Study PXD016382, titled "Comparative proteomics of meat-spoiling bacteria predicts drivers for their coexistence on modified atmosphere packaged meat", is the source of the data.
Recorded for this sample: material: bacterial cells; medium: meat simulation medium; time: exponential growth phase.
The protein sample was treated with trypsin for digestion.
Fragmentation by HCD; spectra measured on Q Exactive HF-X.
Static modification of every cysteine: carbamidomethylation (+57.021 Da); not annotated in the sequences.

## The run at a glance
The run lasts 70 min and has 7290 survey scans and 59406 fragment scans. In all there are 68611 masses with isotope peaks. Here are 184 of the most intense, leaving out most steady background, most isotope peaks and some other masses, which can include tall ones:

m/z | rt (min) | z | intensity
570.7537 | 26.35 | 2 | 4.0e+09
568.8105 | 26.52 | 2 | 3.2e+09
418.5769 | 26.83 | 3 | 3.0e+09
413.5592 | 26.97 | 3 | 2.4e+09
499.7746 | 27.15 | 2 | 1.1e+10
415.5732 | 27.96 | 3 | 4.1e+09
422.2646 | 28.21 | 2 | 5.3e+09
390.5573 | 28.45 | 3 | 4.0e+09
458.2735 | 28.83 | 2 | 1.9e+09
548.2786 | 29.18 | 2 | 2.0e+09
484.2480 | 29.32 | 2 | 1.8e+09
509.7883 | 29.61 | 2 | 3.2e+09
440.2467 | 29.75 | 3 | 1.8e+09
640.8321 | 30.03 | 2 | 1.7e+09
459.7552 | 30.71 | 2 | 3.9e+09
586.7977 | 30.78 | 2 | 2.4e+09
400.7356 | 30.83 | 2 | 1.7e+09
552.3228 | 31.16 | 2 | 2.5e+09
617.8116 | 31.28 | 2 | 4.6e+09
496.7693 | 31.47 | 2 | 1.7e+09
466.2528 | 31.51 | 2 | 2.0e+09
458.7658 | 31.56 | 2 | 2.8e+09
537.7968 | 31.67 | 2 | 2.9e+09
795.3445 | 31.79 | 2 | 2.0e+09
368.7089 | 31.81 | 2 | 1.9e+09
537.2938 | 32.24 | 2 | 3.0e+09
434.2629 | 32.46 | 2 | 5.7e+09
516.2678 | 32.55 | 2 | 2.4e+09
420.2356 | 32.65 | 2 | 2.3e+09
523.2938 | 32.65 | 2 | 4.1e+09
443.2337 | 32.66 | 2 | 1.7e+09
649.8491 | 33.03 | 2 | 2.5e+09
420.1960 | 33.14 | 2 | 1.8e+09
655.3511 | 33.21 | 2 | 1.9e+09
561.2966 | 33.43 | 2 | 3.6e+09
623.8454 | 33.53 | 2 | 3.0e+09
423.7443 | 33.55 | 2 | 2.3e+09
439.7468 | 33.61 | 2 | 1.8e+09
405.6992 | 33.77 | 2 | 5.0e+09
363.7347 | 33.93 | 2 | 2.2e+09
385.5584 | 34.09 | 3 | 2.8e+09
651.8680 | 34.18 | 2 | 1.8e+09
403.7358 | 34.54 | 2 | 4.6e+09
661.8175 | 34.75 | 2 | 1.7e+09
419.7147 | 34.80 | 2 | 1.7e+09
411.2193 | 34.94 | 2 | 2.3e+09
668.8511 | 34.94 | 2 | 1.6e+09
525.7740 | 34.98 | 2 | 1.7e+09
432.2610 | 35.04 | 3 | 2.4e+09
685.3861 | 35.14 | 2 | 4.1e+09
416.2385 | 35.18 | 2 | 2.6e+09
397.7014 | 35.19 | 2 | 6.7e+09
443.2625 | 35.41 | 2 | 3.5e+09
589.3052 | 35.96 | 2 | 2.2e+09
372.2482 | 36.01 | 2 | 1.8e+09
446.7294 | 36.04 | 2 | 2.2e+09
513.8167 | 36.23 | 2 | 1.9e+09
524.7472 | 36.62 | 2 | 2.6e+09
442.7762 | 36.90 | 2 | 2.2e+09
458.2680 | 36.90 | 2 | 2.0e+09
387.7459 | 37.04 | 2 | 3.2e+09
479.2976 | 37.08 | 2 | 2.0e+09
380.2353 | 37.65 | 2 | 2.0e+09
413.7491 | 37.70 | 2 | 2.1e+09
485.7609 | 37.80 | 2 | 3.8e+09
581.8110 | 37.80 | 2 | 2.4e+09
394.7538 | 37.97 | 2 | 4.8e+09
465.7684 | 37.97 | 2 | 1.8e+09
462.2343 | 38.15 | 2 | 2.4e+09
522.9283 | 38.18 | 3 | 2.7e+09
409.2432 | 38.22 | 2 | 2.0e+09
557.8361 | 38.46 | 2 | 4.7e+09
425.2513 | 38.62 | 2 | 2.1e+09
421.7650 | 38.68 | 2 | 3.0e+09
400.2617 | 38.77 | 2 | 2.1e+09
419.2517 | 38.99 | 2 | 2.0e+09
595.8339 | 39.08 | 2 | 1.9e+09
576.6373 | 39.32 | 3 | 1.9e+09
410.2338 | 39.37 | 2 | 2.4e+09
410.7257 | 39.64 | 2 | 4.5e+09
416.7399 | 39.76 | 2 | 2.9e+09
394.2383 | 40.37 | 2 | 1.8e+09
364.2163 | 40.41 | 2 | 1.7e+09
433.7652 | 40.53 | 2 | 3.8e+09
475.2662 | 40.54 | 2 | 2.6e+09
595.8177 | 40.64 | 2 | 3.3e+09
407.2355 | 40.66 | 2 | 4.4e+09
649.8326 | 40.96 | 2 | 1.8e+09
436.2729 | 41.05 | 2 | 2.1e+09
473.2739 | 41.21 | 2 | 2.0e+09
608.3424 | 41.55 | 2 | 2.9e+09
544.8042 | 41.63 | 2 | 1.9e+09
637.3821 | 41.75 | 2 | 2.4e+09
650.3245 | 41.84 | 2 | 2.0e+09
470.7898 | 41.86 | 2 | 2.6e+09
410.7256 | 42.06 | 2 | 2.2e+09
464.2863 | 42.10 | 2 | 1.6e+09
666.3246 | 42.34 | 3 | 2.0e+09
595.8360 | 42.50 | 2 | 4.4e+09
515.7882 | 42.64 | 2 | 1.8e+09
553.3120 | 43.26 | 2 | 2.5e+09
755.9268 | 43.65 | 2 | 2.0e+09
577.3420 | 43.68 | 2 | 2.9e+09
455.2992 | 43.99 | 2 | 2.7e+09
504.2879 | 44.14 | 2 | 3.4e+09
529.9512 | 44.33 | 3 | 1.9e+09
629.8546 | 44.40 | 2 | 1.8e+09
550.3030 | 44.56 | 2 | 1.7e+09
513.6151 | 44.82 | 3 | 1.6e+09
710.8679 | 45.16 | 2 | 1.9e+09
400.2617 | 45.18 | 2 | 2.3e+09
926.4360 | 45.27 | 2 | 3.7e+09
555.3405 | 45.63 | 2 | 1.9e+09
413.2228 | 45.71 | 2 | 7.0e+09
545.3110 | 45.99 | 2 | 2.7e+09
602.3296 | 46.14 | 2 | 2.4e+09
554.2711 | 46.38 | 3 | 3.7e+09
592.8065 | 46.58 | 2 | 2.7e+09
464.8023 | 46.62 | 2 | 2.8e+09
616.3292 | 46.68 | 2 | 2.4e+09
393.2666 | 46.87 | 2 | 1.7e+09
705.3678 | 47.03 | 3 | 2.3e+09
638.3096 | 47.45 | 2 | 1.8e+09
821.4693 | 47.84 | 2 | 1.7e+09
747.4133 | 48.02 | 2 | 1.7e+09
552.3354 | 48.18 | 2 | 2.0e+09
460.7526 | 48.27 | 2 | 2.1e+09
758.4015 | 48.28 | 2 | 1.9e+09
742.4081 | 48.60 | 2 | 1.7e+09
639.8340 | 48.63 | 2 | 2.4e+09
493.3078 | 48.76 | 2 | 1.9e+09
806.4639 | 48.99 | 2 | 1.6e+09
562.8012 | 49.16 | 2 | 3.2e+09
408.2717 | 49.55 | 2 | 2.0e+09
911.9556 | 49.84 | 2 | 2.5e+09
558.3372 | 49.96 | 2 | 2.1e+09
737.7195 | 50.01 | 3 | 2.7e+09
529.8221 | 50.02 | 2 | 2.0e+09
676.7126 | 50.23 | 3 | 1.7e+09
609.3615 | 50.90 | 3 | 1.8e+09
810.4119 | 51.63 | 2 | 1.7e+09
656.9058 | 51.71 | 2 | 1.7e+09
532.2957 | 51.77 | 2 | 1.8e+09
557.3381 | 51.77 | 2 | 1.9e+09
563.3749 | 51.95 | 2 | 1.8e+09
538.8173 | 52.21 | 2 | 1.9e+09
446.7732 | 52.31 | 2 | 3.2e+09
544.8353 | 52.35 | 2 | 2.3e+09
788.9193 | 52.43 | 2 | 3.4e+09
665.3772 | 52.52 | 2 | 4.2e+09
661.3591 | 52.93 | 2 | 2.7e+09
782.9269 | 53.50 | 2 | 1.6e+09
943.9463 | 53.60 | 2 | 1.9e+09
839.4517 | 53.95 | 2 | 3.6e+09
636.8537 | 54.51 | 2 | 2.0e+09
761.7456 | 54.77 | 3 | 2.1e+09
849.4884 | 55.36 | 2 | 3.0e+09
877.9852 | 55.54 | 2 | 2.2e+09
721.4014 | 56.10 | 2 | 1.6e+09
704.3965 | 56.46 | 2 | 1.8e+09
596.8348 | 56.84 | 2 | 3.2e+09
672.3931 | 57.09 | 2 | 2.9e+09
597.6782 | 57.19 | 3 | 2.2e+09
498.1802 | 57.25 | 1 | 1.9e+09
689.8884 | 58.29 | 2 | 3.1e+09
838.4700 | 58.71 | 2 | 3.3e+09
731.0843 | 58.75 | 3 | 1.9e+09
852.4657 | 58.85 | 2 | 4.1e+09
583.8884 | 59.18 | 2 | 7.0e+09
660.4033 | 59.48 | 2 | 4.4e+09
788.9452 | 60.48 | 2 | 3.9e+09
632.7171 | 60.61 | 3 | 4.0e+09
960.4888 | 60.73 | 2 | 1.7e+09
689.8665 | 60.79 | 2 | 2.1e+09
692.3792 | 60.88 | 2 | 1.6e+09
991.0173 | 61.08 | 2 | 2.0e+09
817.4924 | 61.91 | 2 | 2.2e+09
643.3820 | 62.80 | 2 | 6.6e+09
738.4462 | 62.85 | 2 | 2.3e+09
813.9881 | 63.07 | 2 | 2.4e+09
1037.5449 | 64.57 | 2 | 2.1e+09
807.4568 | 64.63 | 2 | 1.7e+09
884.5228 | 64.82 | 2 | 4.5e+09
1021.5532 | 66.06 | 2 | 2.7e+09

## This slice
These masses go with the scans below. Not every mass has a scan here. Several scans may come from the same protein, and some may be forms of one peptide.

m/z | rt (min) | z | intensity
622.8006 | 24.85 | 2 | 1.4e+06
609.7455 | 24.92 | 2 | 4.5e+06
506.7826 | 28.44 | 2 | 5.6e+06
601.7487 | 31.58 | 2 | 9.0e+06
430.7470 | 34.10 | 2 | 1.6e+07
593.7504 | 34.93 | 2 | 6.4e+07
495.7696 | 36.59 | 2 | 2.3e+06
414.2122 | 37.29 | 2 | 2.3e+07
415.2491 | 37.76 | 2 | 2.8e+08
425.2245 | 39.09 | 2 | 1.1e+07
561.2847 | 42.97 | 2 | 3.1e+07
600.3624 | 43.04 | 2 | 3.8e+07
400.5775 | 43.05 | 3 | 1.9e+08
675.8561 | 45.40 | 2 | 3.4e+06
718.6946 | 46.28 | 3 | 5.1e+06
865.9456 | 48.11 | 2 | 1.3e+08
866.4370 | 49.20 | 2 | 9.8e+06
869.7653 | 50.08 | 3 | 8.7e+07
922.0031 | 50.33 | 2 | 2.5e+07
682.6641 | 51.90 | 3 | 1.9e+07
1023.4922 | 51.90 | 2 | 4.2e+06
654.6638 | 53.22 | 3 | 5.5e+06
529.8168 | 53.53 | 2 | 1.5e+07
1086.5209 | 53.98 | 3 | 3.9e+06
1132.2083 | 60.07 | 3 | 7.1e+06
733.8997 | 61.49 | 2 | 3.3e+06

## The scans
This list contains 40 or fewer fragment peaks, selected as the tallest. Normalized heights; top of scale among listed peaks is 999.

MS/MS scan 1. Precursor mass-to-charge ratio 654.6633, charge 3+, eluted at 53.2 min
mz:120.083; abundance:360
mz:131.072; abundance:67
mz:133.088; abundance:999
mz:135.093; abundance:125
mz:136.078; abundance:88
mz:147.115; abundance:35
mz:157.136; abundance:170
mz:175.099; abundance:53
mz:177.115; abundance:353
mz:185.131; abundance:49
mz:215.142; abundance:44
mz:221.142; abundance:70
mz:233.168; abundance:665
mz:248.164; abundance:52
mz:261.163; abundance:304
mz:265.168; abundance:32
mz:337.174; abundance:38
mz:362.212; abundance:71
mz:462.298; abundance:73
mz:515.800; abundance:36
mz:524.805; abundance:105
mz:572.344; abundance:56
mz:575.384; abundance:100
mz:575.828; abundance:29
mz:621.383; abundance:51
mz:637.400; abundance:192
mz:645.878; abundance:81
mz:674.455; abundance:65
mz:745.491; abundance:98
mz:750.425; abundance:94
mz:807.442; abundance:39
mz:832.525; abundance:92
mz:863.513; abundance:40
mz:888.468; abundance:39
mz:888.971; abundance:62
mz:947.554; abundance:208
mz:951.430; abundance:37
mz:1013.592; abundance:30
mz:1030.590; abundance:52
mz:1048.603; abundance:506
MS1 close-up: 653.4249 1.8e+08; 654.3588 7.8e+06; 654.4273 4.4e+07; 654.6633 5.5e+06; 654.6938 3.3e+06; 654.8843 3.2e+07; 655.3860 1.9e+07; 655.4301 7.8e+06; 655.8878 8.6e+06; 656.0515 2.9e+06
Peptide candidates:
#1 AHEALGEDAGM(ox)IEAYLVR picked at isotope +1, probability 0.50
What each peak is:
y6 750.425
imm Y 136.078
y5 621.383
y7 863.513
b10 951.430

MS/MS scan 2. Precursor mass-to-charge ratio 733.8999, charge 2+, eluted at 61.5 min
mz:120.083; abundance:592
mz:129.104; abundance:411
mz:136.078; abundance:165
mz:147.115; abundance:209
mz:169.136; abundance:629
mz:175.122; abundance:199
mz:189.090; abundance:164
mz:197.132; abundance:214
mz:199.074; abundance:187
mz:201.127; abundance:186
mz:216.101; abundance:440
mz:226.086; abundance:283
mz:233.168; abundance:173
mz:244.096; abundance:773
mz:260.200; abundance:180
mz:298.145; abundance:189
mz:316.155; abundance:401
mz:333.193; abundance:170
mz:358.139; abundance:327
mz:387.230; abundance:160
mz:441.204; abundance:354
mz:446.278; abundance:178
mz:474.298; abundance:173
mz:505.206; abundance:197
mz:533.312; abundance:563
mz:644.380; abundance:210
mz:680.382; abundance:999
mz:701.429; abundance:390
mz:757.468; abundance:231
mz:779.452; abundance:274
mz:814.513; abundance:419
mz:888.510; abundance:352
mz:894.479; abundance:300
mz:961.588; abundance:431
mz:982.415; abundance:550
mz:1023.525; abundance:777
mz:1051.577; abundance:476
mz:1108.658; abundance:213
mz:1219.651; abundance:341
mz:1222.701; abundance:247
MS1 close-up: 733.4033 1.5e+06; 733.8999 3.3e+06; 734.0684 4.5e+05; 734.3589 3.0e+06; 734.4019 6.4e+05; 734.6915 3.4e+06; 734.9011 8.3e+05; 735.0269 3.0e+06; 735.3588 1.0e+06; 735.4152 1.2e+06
Peptide candidates:
#1 NENFFINIDVLK picked at isotope +1, probability 0.99
What each peak is:
b2 244.096
imm F 120.083
a2 216.101
y8 961.588
y7 814.513
y1-H2O 129.104
y6 701.429
b3 358.139
b2-H2O 226.086
y10 1222.701
y9 1108.658
y1 147.115
b4 505.206
y2 260.200
y4 474.298

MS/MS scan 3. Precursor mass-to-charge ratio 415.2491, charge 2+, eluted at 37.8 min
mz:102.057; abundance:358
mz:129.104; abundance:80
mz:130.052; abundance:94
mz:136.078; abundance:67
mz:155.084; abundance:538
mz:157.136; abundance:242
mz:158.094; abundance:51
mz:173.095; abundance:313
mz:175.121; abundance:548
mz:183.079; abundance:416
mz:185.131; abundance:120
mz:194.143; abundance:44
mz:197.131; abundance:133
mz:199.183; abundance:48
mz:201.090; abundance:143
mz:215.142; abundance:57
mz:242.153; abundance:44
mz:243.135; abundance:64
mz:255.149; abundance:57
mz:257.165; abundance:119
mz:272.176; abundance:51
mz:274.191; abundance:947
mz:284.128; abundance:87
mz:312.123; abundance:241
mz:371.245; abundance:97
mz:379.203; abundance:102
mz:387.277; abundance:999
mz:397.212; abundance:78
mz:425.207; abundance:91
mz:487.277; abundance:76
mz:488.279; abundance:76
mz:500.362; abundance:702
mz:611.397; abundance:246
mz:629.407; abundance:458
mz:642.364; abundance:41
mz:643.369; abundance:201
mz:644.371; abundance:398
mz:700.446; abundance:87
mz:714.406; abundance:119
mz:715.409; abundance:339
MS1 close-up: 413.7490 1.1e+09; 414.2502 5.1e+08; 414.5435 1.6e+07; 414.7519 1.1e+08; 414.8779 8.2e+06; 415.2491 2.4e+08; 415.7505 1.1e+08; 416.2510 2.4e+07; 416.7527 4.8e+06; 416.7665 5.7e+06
Peptide candidates:
#1 EAELIVR, probability 0.99
What each peak is:
y3 387.277
y2 274.191
y4 500.362
y1 175.121
y5 629.407
b2-H2O 183.079
a1 102.057
a2 173.095
y5-H2O 611.397
b3-H2O 312.123
b2 201.090
y2-NH3 257.165
b4-H2O 425.207
y6 700.446
y1-NH3 158.094

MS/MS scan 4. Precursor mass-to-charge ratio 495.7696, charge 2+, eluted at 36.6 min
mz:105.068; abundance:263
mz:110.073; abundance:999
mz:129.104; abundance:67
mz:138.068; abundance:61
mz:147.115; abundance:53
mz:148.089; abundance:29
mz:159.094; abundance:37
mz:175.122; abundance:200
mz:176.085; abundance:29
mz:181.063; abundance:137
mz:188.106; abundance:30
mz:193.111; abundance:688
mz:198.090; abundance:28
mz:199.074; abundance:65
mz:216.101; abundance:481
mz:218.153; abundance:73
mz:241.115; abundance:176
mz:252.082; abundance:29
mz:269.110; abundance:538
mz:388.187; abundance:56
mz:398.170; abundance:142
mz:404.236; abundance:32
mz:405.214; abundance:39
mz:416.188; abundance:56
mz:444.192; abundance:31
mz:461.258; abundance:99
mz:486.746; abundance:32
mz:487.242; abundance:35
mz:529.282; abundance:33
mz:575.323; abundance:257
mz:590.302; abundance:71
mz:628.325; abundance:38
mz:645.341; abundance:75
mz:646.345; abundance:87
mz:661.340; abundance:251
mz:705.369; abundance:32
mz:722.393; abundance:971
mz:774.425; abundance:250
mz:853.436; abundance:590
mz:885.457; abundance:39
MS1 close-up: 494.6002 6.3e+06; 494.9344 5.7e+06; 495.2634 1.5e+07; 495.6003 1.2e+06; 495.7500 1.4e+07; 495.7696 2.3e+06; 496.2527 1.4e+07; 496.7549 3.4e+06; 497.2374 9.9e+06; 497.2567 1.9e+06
Peptide candidates:
#1 SQIAEGWAK picked at isotope +1, probability 0.90
What each peak is:
b2 216.101
y6 661.340
y7 774.425
y4 461.258
y2 218.153
y5 590.302
y1-H2O 129.104
b2-NH3 199.074
y1 147.115
y8-NH3 885.457
imm W 159.094
precursor-NH3^2 486.746
y3 404.236
AEGW internal 444.192
a2 188.106
b2-H2O 198.090
Likely co-fragmented peptide: HMFGITER/2 at m/z 495.75, with y1 175.122, b2 269.110, y3 405.214, y5 575.323, y6 722.393, y7 853.436

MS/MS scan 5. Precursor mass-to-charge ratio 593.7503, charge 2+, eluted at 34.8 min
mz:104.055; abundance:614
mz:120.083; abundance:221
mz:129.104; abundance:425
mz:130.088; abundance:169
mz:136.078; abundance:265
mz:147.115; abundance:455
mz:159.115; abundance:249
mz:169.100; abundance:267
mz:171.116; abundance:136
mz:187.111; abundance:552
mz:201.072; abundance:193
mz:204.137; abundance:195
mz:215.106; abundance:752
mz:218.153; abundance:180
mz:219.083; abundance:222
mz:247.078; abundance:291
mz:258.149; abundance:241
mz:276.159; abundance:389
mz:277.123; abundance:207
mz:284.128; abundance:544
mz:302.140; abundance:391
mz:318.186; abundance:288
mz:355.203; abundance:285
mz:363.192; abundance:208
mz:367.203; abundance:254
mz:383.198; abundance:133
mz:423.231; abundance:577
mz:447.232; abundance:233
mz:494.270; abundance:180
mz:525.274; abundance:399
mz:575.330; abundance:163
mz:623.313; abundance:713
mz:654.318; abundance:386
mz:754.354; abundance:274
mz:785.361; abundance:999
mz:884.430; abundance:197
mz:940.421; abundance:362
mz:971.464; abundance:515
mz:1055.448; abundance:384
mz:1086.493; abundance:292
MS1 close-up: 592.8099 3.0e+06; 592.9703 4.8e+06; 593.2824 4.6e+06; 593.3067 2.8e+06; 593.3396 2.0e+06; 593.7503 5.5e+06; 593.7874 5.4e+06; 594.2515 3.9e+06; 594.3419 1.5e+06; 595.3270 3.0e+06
Peptide candidates:
#1 MDGEMPYTDK, probability 0.99
What each peak is:
y5 623.313
imm M 104.055
y1 147.115
y1-H2O 129.104
y9 1055.448
y8 940.421
b2 247.078
y6 754.354
imm Y 136.078
a2 219.083
y3 363.192
y1-NH3 130.088
Likely co-fragmented peptide: VDSVMEGTYGK/2 at m/z 593.29, with y2 204.137, b2 215.106, b3 302.140, y3 367.203, y5 525.274, y6 654.318, y7 785.361, y8 884.430, y9 971.464, y10 1086.493

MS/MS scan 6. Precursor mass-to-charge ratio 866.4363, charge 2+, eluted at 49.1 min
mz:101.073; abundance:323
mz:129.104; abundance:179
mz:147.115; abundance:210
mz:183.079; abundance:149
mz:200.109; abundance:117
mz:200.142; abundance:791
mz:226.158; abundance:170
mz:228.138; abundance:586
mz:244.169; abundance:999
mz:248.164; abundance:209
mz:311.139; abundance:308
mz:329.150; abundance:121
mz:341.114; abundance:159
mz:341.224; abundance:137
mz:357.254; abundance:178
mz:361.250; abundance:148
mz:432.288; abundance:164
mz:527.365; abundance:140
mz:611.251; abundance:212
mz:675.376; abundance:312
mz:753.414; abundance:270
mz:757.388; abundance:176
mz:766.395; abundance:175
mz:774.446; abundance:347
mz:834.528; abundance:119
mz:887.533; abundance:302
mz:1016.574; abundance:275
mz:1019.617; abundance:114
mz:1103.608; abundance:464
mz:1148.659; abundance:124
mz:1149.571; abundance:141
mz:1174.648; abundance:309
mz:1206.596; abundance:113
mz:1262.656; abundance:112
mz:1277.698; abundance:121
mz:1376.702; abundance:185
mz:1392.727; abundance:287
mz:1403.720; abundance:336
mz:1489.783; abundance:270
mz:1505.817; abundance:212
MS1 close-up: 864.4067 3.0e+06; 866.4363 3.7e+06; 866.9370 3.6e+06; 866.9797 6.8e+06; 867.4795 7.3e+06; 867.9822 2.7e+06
Peptide candidates:
#1 EAQN(deam)NASEIVNEALTK, probability 0.65
#2 EAQNN(deam)ASEIVNEALTK, probability 0.35
Same sequence; the site is what is uncertain.
What each peak is for the leading candidate:
y10 1103.608
y7 774.446
y13 1403.720
imm Q 101.073
y6 675.376
y11 1174.648
b3-H2O 311.139
y8 887.533
y9 1016.574
b6-H2O 611.251
y1 147.115
y2 248.164
y1-H2O 129.104
y14-H2O^2 757.388
y14^2 766.395
y4 432.288
b2-H2O 183.079
y3 361.250
b3 329.150

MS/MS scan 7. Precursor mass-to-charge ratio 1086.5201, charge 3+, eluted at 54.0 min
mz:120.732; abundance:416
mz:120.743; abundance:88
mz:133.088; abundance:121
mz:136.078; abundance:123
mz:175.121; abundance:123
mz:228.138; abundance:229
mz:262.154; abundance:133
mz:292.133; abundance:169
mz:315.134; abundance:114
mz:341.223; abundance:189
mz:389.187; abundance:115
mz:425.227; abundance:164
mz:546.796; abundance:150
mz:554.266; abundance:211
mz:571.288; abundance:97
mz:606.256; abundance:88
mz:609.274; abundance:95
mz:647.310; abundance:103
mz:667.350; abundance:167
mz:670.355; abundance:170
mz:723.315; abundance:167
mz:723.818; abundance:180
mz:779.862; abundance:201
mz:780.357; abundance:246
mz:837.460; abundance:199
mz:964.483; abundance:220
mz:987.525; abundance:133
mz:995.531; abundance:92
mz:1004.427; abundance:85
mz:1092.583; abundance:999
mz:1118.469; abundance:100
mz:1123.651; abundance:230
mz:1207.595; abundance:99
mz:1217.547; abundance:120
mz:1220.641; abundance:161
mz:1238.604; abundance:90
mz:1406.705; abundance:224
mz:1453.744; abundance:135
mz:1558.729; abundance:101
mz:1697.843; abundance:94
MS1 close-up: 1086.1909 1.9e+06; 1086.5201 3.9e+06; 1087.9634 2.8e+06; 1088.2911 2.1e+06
Peptide candidates:
#1 HTGM(ox)LDEGFNVNNIYQGEQPSAGLLEYSR picked at isotope +2, probability 0.90
What each peak is:
y10 1092.583
b14^2 isotope 780.357
NI internal 228.138
y13 1406.705
y4 554.266
b14^2 779.862
y7 837.460
b13^2 isotope 723.818
YQ internal 292.133
y5 667.350
b13^2 723.315
y11 1220.641
y10^2 546.796
y2 262.154
y1 175.121
imm Y 136.078
b11 1217.547
QGE internal 315.134
b14 1558.729
b10 1118.469
b11^2 609.274
y15 1697.843
y9 995.531
b9 1004.427

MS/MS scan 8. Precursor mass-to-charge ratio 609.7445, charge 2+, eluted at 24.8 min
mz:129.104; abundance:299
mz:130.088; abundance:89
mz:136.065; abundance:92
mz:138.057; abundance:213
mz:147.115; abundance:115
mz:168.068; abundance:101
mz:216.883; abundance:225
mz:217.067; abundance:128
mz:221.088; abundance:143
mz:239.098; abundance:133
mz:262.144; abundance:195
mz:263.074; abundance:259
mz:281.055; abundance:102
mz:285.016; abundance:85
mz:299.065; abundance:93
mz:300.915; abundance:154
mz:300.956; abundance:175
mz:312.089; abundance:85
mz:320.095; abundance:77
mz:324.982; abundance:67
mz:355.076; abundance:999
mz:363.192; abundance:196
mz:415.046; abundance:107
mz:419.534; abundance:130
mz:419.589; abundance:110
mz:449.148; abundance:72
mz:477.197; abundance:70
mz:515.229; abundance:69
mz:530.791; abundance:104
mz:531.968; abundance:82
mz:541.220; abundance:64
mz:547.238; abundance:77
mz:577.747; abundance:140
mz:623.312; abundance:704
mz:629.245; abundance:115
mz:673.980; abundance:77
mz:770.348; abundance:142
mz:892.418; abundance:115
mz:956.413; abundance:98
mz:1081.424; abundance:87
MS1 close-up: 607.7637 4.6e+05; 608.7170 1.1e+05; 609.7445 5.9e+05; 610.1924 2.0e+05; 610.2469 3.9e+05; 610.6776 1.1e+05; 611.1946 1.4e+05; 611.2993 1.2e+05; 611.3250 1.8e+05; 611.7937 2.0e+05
Compared with scan 5, the neutral mass is about 31.99 Da heavier. The peaks in common include that scan's y1, y3 and y5.
Peptide candidates:
#1 M(ox)DGEM(ox)PYTDK, probability 0.99
What each peak is:
y5 623.312
y1-H2O 129.104
b2 263.074
y3 363.192
y2 262.144
y6 770.348
precursor-CH4SO^2 577.747
y1 147.115
y8-CH4SO 892.418
y8 956.413
y1-NH3 130.088
b3 320.095

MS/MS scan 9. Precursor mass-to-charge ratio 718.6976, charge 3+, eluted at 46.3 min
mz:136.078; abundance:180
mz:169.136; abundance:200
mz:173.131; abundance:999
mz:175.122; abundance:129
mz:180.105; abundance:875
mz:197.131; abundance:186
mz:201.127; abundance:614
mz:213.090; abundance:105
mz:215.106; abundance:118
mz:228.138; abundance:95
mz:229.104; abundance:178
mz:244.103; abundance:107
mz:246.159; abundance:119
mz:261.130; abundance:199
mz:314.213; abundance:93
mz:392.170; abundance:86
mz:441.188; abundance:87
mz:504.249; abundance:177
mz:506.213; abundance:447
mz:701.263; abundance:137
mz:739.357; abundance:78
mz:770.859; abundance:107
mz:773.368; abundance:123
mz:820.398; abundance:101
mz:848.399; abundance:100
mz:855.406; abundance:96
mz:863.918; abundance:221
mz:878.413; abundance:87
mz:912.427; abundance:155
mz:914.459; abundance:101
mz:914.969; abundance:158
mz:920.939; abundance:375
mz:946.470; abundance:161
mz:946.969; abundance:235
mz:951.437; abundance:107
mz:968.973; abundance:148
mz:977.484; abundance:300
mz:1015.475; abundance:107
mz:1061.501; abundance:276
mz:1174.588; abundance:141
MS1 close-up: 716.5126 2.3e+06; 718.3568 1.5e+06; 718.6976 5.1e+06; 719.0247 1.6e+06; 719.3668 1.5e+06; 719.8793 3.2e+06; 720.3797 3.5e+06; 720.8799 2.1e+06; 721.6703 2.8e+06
Peptide candidates:
#1 SLLNSVDNHLSENNIEEAR, probability 0.99
What each peak is:
a2 173.131
b2 201.127
y16^2 920.939
y17^2 977.484
y9 1061.501
y15^2 863.918
y4 504.249
y16-NH3^2 912.427
y17-NH3^2 968.973
y10 1174.588
y1 175.122
y2 246.159
VD internal 215.106
y13^2 770.859
y14^2 820.398
y15-NH3^2 855.406
LN internal 228.138
b3 314.213

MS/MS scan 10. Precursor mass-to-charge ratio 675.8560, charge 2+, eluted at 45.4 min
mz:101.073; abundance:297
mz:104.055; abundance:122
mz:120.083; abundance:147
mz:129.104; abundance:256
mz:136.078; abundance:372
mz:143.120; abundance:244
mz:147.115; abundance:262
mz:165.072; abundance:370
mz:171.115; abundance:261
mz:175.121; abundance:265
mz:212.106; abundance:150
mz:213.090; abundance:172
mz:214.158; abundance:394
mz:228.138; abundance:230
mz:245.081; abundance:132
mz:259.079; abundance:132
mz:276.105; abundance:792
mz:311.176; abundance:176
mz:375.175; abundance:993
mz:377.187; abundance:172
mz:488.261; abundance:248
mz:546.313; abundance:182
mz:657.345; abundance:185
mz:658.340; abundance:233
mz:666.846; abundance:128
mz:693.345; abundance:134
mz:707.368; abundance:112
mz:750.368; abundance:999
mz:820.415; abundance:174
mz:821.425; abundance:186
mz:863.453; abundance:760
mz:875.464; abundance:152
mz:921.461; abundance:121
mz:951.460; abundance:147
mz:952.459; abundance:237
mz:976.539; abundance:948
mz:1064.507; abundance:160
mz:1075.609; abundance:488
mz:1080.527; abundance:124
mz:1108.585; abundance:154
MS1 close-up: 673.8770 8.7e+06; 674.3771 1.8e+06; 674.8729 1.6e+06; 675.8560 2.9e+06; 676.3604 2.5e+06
Peptide candidates:
#1 M(ox)QVLLGSMNVSR, probability 0.99
What each peak is:
y7 750.368
b3 375.175
y9 976.539
b2 276.105
y8 863.453
y10 1075.609
imm Q 101.073
y1 175.121
LG internal 171.115
b4 488.261
LG-CO internal 143.120
QV internal 228.138
b3-CH4SO 311.176
b2-CH4SO 212.106
y6 693.345
b2-NH3 259.079
precursor-H2O^2 666.846
imm M 104.055

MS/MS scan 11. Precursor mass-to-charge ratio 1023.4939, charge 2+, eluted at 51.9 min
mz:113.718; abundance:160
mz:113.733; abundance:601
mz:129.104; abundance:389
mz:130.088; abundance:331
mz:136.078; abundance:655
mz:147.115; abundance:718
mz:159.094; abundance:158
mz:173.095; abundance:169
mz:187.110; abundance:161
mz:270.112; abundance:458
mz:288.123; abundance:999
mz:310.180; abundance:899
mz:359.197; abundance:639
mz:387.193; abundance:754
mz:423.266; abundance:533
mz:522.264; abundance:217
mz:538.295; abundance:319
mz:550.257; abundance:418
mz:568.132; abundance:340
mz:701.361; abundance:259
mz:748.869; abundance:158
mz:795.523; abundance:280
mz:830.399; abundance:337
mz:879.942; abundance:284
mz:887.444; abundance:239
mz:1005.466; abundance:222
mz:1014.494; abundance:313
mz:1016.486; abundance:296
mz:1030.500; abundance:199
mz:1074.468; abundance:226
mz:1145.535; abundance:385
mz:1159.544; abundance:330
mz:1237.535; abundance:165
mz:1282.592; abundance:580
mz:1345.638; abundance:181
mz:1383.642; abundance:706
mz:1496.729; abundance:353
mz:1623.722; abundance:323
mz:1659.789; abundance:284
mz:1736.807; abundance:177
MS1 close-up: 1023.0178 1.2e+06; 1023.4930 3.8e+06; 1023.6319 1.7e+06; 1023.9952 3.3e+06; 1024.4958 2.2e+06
Peptide candidates:
#1 ATDVYLTHEEWYDLYK, probability 0.99
What each peak is:
b3 288.123
y2 310.180
b4 387.193
y1 147.115
y10 1383.642
imm Y 136.078
a4 359.197
y9 1282.592
y3 423.266
b3-H2O 270.112
b5 550.257
y1-H2O 129.104
y8 1145.535
y11 1496.729
y12^2 830.399
y1-NH3 130.088
b10 1159.544
b13 1623.722
y4 538.295
precursor-H2O^2 1014.494
y7 1016.486
y12 1659.789
y13^2 879.942
y5 701.361
y6 887.444
a5 522.264
b9 1030.500
b11 1345.638
b14 1736.807
b2 173.095
imm W 159.094
y11^2 748.869

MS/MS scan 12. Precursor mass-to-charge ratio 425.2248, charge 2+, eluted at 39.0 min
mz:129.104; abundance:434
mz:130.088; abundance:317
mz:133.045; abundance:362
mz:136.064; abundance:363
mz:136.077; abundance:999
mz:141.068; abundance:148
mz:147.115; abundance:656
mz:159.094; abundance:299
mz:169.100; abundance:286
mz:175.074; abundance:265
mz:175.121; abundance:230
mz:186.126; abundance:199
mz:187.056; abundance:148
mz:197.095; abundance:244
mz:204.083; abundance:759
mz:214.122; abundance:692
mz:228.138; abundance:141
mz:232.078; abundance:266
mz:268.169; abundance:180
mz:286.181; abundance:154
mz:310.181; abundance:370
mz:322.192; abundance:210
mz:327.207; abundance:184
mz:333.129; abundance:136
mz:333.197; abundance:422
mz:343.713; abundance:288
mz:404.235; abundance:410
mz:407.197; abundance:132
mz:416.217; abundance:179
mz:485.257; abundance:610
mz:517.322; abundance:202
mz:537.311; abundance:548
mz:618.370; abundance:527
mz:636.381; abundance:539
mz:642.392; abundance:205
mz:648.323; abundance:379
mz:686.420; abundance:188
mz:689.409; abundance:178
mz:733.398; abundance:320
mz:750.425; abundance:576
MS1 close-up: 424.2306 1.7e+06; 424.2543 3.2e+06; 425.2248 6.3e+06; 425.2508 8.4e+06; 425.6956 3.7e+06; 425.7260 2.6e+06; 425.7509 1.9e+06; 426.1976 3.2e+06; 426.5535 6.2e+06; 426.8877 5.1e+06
Peptide candidates:
#1 CATLAWK, probability 0.99
What each peak is:
a2 204.083
y1 147.115
y5 618.370
y1-H2O 129.104
y2 333.197
y3 404.235
a1 133.045
y1-NH3 130.088
imm W 159.094
b2 232.078
y4 517.322
ATL-H2O internal 268.169
precursor-H2O^2 416.217
y6 689.409
ATL internal 286.181
b3 333.129

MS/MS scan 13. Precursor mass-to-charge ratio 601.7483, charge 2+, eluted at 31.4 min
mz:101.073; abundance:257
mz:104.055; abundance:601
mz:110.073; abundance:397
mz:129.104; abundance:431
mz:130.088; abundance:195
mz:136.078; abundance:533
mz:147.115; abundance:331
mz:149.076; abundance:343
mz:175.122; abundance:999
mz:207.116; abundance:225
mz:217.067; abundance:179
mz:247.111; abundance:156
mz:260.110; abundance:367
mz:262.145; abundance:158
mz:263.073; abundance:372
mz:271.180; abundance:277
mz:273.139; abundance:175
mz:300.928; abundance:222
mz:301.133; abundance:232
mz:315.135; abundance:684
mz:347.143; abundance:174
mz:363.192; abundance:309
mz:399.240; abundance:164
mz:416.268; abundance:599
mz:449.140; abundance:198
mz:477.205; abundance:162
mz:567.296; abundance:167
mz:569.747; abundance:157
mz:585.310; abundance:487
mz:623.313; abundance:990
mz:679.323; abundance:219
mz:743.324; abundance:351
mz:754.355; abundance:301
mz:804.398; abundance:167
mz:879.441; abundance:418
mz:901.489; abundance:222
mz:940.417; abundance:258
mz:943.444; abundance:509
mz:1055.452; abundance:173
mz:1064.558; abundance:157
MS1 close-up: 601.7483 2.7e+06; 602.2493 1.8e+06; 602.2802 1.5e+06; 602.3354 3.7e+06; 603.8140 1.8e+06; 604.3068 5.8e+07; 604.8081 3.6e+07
Relative to scan 8, this peptide measures about 15.99 Da lighter. The peaks in common include scan 8's b2, y1, y2, y3 and y5. Moved by the same mass: that scan's y6 to 754.355, y8 to 940.417.
Peptide candidates:
#1 M(ox)DGEMPYTDK, probability 0.99
What each peak is:
y5 623.313
imm M 104.055
imm Y 136.078
y1-H2O 129.104
b2 263.073
y1 147.115
y3 363.192
y6 754.355
y8 940.417
b4 449.140
y1-NH3 130.088
y9 1055.452
PYTD internal 477.205
y2 262.145
precursor-CH4SO^2 569.747

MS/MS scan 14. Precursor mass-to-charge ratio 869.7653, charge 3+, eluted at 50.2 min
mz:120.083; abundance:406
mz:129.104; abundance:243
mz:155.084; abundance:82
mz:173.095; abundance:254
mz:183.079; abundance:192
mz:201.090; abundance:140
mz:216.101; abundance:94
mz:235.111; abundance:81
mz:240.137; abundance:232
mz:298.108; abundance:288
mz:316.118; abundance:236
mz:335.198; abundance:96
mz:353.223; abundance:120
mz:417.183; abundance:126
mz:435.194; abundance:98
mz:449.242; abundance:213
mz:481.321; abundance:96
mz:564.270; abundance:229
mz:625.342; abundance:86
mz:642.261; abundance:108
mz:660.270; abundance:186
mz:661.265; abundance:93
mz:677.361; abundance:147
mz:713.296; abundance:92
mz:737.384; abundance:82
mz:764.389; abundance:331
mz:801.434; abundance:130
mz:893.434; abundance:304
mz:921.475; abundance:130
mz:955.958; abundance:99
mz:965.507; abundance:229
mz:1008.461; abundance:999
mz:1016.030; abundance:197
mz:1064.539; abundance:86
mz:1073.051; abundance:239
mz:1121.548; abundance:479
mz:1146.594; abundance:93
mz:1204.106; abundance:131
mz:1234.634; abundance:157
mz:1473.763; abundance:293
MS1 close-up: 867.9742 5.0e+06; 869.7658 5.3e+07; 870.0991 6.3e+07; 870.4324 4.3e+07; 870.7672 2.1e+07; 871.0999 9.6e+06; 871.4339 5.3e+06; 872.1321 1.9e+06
Peptide candidates:
#1 EADFNTAQEKPAALIDESLDNSTK, probability 0.99
What each peak is:
y9 1008.461
y10 1121.548
imm F 120.083
y7 764.389
y8 893.434
y14 1473.763
b3-H2O 298.108
a2 173.095
y1-H2O 129.104
y20^2 1073.051
b3 316.118
PAA internal 240.137
y5 564.270
y18^2 965.507
y4 449.242
y19^2 1016.030
b2-H2O 183.079
b6-H2O 660.270
y11 1234.634
y6 677.361
b2 201.090
y22^2 1204.106
y15^2 801.434
y17-NH3^2 921.475
PAAL internal 353.223
y3 335.198
NT internal 216.101
y21^2 1146.594
y20-NH3^2 1064.539
y14^2 737.384

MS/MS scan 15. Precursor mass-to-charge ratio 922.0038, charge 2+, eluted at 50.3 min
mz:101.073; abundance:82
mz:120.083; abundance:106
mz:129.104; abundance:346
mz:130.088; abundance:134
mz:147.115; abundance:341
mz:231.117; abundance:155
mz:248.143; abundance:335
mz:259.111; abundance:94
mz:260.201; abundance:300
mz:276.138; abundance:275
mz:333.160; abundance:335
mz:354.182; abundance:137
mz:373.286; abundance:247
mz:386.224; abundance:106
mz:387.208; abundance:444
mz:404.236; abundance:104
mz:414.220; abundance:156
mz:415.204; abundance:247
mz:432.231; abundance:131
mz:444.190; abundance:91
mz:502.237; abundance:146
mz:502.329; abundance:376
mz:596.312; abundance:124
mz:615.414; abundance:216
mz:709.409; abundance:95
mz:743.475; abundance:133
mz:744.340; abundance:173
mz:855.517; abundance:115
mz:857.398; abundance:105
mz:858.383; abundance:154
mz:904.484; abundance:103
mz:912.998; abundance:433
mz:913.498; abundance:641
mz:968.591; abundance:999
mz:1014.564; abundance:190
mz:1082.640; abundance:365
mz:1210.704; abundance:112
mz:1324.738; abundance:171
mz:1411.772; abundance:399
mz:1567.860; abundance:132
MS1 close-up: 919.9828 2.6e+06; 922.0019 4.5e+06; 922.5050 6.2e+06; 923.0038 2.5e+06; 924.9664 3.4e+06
Peptide candidates:
#1 QFGVSNQNPQQIELLK, probability 0.99
What each peak is:
y8 968.591
precursor-H2O^2 isotope 913.498
precursor-H2O^2 912.998
y12 1411.772
y4 502.329
y9 1082.640
y1-H2O 129.104
y1 147.115
b3 333.160
a2 248.143
y2 260.201
b2 276.138
b4-NH3 415.204
y3 373.286
y5 615.414
b7-NH3 744.340
y11 1324.738
b4-H2O 414.220
b8-NH3 858.383
b5-NH3 502.237
PQQ internal 354.182
y1-NH3 130.088
y6 743.475
y14 1567.860
b4 432.231
PQQIE internal 596.312
y10 1210.704
imm F 120.083
b8-H2O 857.398
a4 404.236
b2-NH3 259.111
SNQN internal 444.190
a1 101.073

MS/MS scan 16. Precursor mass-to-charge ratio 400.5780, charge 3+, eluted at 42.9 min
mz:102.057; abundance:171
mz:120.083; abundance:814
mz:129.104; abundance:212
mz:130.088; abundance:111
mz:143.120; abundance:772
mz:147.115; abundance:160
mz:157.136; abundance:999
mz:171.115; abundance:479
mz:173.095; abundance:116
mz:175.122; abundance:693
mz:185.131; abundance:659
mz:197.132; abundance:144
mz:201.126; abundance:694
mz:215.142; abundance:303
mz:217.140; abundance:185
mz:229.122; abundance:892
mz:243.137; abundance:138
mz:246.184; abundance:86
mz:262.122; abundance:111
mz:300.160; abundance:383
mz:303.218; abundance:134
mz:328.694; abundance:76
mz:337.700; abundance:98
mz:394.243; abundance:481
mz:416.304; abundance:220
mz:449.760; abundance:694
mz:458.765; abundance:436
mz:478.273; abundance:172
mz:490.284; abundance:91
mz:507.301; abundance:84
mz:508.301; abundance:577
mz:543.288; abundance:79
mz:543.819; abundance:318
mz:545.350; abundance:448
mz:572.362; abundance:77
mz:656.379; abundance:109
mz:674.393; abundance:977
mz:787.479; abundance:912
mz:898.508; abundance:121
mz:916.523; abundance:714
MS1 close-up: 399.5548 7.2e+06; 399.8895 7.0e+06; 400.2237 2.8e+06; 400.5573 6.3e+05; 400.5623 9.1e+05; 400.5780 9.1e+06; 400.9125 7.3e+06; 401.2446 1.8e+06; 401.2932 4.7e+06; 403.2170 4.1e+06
Peptide candidates:
#1 LAVEIEELKR, probability 0.99
What each peak is:
a2 157.136
y5 674.393
y6 787.479
VE internal 229.122
AV-CO internal 143.120
y7 916.523
y7-H2O^2 449.760
VE-CO internal 201.126
y1 175.122
b2 185.131
y8^2 508.301
y6^2 394.243
AV internal 171.115
y4 545.350
y7^2 458.765
AVE internal 300.160
y9^2 543.819
EI-CO internal 215.142
y3 416.304
imm E 102.057
EI internal 243.137
y2 303.218
y7-H2O 898.508
y5-H2O 656.379
y5^2 337.700
y5-H2O^2 328.694

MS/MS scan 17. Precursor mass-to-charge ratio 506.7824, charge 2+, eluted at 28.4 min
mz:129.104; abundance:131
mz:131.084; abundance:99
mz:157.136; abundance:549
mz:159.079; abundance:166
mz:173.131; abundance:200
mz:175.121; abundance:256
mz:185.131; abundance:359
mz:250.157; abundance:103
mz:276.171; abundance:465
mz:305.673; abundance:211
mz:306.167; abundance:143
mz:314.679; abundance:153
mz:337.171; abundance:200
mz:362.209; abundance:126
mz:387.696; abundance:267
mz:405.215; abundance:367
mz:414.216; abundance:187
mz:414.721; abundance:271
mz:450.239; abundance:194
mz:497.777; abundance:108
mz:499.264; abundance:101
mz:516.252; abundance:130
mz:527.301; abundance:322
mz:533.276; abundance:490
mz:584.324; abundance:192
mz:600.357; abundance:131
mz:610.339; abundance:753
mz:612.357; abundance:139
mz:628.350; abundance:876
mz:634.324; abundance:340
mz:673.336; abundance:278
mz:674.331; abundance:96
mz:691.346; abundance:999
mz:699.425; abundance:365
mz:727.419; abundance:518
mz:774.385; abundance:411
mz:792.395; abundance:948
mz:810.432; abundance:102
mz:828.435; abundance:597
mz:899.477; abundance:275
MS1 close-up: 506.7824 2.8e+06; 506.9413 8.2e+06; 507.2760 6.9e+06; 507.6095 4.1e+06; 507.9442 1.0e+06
Peptide candidates:
#1 LASELHTNK, probability 0.99
What each peak is:
y7 828.435
a2 157.136
b2 185.131
y8 899.477
y7^2 414.721
y8^2 450.239
y5 612.357
y1-H2O 129.104
y3 362.209
precursor-H2O^2 497.777

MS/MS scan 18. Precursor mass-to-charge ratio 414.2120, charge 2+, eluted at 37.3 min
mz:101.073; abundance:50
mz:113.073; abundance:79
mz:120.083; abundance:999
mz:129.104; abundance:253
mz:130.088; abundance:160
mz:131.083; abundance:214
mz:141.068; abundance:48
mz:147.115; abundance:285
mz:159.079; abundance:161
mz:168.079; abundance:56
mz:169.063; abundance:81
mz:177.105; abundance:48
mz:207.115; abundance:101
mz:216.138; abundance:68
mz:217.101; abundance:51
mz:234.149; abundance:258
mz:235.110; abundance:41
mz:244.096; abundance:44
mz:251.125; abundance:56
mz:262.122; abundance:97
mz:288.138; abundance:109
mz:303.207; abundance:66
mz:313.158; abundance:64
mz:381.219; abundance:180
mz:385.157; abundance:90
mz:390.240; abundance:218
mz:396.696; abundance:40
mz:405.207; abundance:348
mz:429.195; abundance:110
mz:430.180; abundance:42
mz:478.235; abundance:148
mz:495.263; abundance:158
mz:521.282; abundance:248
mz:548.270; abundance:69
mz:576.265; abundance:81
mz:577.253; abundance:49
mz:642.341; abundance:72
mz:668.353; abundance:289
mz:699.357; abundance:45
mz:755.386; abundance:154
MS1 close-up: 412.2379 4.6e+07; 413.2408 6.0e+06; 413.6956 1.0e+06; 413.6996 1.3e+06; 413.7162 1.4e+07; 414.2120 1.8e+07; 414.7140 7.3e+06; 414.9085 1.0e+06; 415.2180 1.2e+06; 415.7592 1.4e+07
Peptide candidates:
#1 QGFNFSK, probability 0.99
What each peak is:
imm F 120.083
precursor-H2O^2 405.207
y1 147.115
y2 234.149
y1-H2O 129.104
y3 381.219
y1-NH3 130.088
y4 495.263
y4-NH3 478.235
b4-H2O 429.195
FS-CO internal 207.115
FN internal 262.122
b2-NH3 169.063
b5-H2O 576.265
y2-H2O 216.138
y5-NH3^2 313.158
b2-H2O 168.079
FS-H2O internal 217.101
a1 101.073
b5-NH3 577.253
y6 699.357
b4-NH3 430.180
FS internal 235.110
Likely co-fragmented peptide: ASFMSGVK/2 at m/z 413.72, with b2 159.079, y3 303.207, y4 390.240, y5 521.282, y6 668.353, y7 755.386

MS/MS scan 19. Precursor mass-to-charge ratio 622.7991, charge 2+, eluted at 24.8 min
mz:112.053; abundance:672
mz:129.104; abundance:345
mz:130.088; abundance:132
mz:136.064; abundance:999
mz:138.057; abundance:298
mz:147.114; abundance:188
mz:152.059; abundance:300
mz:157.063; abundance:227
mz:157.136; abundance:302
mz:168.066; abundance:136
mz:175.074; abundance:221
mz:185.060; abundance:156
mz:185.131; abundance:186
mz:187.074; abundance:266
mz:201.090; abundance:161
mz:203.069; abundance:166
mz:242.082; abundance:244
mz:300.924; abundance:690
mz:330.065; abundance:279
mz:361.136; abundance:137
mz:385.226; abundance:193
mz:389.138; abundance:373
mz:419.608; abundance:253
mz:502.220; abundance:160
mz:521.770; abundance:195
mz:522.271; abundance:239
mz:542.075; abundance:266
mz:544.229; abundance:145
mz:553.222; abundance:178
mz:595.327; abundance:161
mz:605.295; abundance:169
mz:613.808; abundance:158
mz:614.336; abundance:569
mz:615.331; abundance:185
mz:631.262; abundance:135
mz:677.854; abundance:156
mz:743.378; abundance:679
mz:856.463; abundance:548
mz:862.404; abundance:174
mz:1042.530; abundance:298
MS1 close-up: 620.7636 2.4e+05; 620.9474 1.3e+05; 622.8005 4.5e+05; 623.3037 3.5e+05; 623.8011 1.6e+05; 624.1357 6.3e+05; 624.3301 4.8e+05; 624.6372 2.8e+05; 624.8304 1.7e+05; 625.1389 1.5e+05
Peptide candidates:
#1 N(deam)SGELETQTHK, probability 0.98
What each peak is:
y6 743.378
y5 614.336
y7 856.463
b4 389.138
y1-H2O 129.104
y9 1042.530
b3-H2O 242.082
y9^2 isotope 522.271
a2 175.074
y9^2 521.770
y3 385.226
y1 147.114
b2 203.069
b5 502.220
b2-H2O 185.060
b6 631.262
y1-NH3 130.088

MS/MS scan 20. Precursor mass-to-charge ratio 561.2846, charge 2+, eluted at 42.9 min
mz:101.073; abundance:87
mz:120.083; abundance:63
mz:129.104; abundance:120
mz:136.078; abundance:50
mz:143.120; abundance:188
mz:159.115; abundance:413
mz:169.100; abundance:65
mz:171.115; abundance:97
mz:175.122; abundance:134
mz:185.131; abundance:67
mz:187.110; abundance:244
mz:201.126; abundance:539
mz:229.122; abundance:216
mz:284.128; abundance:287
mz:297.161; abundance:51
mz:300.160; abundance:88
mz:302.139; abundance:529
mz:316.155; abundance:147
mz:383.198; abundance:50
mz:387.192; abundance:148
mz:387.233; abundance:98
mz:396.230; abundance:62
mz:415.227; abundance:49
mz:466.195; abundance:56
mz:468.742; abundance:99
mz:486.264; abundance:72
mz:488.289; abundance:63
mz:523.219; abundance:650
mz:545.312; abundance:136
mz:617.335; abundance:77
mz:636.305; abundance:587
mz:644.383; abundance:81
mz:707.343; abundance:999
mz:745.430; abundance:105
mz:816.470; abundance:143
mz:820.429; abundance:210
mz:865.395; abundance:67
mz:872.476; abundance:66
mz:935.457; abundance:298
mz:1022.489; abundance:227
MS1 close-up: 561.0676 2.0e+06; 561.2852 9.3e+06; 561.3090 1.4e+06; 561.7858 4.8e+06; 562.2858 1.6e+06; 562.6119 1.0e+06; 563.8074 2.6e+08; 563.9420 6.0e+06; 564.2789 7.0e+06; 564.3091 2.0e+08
Peptide candidates:
#1 VSDIALGCMR, probability 0.99
What each peak is:
y6 707.343
y4 523.219
y5 636.305
DI-CO internal 201.126
b3 302.139
a2 159.115
y8 935.457
b3-H2O 284.128
b2 187.110
y9 1022.489
DI internal 229.122
y7 820.429
LG-CO internal 143.120
SDIA internal 387.192
SDI internal 316.155
y1 175.122
LG internal 171.115
DIA internal 300.160
b5 486.264
IA internal 185.131
b2-H2O 169.100
y3 466.195
b4 415.227

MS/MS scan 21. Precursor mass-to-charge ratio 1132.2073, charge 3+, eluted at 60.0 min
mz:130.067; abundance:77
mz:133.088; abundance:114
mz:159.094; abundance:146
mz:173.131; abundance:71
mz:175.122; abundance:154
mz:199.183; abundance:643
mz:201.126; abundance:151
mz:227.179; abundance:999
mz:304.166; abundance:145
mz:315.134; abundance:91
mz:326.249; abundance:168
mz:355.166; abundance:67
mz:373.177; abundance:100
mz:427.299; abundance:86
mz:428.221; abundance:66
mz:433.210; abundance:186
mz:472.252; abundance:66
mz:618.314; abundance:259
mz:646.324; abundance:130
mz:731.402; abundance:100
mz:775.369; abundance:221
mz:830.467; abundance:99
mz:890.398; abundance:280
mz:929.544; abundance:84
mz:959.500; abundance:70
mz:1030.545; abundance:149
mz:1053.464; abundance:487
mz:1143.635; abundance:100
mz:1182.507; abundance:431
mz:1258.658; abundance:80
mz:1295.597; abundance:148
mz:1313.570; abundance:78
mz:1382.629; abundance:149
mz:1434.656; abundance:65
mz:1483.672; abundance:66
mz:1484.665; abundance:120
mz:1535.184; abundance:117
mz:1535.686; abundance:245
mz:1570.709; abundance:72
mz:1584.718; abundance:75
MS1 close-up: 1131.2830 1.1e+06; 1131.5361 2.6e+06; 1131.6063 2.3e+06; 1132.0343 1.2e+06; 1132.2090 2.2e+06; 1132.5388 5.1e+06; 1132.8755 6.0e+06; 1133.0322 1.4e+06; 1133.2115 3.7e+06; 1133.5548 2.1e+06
Peptide candidates:
#1 LLVTTQLDMLEHEDWSTSLEYDENVEER, probability 0.99
What each peak is:
b2 227.179
a2 199.183
y8 1053.464
y9 1182.507
y7 890.398
y25^2 isotope 1535.686
y6 775.369
y3 433.210
b3 326.249
y1 175.122
VT internal 201.126
y11 1382.629
y10 1295.597
imm W 159.094
y2 304.166
y5 646.324
y24^2 1484.665
y25^2 1535.184
b4 427.299
y21^2 1313.570
y26^2 1584.718
y13 1570.709
VT-CO internal 173.131
y12 1483.672

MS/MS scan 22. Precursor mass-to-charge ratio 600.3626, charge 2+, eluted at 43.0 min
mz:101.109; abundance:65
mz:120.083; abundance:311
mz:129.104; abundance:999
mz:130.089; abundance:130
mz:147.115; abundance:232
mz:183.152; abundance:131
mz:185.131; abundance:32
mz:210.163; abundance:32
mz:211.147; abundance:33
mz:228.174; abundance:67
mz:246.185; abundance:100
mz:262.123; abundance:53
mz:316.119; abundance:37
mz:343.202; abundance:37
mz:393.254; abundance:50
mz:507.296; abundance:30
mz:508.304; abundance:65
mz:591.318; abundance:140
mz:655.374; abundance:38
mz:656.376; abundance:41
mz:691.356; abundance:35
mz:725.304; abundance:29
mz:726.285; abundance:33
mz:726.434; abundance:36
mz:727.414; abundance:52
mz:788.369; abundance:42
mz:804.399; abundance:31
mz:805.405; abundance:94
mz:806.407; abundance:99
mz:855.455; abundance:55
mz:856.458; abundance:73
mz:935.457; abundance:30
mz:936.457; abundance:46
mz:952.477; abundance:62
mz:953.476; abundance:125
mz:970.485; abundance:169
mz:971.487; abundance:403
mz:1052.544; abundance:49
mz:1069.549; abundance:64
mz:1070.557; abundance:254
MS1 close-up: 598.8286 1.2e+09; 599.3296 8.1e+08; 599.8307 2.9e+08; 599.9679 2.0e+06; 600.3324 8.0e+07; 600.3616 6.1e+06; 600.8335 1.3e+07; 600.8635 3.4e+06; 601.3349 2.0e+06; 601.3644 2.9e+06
Peptide candidates:
#1 LAVEIEELKR, probability 0.60
What each peak is:
b5-H2O 508.304
y5-H2O 656.376
b6 655.374
b2 185.131

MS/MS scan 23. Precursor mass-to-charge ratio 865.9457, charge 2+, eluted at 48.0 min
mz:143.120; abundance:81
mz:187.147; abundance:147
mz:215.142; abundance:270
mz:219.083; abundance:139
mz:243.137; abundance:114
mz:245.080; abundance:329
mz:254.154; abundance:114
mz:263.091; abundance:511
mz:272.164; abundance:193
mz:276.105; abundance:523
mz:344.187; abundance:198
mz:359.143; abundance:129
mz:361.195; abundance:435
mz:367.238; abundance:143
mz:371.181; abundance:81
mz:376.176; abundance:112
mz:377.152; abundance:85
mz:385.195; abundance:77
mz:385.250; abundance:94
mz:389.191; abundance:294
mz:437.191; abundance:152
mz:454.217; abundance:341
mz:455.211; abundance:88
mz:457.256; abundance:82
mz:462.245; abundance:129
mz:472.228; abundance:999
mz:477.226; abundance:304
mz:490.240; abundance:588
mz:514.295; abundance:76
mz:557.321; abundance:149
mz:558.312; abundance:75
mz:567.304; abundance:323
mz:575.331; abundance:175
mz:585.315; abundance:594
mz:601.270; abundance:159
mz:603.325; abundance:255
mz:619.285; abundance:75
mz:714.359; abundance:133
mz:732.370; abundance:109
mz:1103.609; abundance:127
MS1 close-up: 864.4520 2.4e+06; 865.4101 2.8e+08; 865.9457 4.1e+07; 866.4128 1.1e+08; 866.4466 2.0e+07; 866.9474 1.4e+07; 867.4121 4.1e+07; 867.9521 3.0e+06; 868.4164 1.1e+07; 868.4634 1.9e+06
Peptide candidates:
#1 EAQNNASEIVNEALTK, probability 0.60
What each peak is:
y10 1103.609

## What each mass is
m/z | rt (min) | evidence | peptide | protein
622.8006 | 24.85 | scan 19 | N(deam)SGELETQTHK | sufU
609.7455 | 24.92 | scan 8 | M(ox)DGEM(ox)PYTDK | DNA-binding protein (A0A291BV87)
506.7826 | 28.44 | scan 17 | LASELHTNK | Septum formation initiator (A0A1D2KQ02)
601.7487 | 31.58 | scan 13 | M(ox)DGEMPYTDK | DNA-binding protein (A0A291BV87)
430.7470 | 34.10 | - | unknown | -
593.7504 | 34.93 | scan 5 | MDGEMPYTDK | DNA-binding protein (A0A291BV87)
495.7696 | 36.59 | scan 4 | SQIAEGWAK picked at isotope +1 | -
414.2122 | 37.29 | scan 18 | QGFNFSK | Aldo/keto reductase (A0A1D2KM98)
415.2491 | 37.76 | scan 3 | EAELIVR | Septum formation initiator (A0A1D2KQ02)
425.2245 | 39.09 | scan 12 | CATLAWK | sufU
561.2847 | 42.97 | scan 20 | VSDIALGCMR | Aldo/keto reductase (A0A1D2KM98)
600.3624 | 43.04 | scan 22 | LAVEIEELKR (uncertain) | Septum formation initiator (A0A1D2KQ02), if the peptide is right
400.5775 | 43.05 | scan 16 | LAVEIEELKR | Septum formation initiator (A0A1D2KQ02)
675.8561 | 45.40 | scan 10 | M(ox)QVLLGSMNVSR | Aldo/keto reductase (A0A1D2KM98)
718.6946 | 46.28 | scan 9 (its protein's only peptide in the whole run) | SLLNSVDNHLSENNIEEAR | GHKL domain-containing protein (A0A1D2LE18) (rests on one peptide)
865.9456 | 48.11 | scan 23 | EAQNNASEIVNEALTK (uncertain) | Septum formation initiator (A0A1D2KQ02), if the peptide is right
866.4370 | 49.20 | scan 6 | EAQN(deam)NASEIVNEALTK (site uncertain) | Septum formation initiator (A0A1D2KQ02)
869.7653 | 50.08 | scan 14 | EADFNTAQEKPAALIDESLDNSTK | Septum formation initiator (A0A1D2KQ02)
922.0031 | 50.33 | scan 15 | QFGVSNQNPQQIELLK | Aldo/keto reductase (A0A1D2KM98)
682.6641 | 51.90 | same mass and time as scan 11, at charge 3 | ATDVYLTHEEWYDLYK | Aldo/keto reductase (A0A1D2KM98)
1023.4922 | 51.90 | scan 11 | ATDVYLTHEEWYDLYK | Aldo/keto reductase (A0A1D2KM98)
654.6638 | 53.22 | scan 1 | AHEALGEDAGM(ox)IEAYLVR picked at isotope +1 (uncertain) | DNA-binding protein (A0A291BV87), if the peptide is right
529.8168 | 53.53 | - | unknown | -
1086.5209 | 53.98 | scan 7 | HTGM(ox)LDEGFNVNNIYQGEQPSAGLLEYSR picked at isotope +2 | Aldo/keto reductase (A0A1D2KM98)
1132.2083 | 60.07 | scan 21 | LLVTTQLDMLEHEDWSTSLEYDENVEER | Septum formation initiator (A0A1D2KQ02)
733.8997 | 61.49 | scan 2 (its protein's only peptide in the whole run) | NENFFINIDVLK picked at isotope +1 | GHKL domain-containing protein (A0A1D2LE18) (rests on one peptide)

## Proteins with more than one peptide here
- Scans 2 and 9: 2 peptides of GHKL domain-containing protein (CNY62_09145, A0A1D2LE18). These scans cover residues 239-257 and 342-353 of its 423 residues.
- Scans 3, 6, 14, 16, 17 and 21: 6 peptides of Septum formation initiator (CNY62_02145, A0A1D2KQ02). These scans cover residues 46-54, 88-110, 114-123, 134-161 and 171-194 of its 200 residues. Scans 22 and 23 may belong here too.
- Scans 7, 10, 11, 15, 18 and 20: 6 peptides of Aldo/keto reductase (CNY62_04575, A0A1D2KM98). These scans cover residues 13-22, 86-92, 143-158, 176-204, 264-275 and 282-297 of its 304 residues.
- Scans 12 and 19: 2 peptides of Iron-sulfur cluster assembly sulfur-transfer protein (Zn(2+)-dependent) (sufU, A0A1D2LW02). These scans cover residues 23-33 and 129-135 of its 148 residues.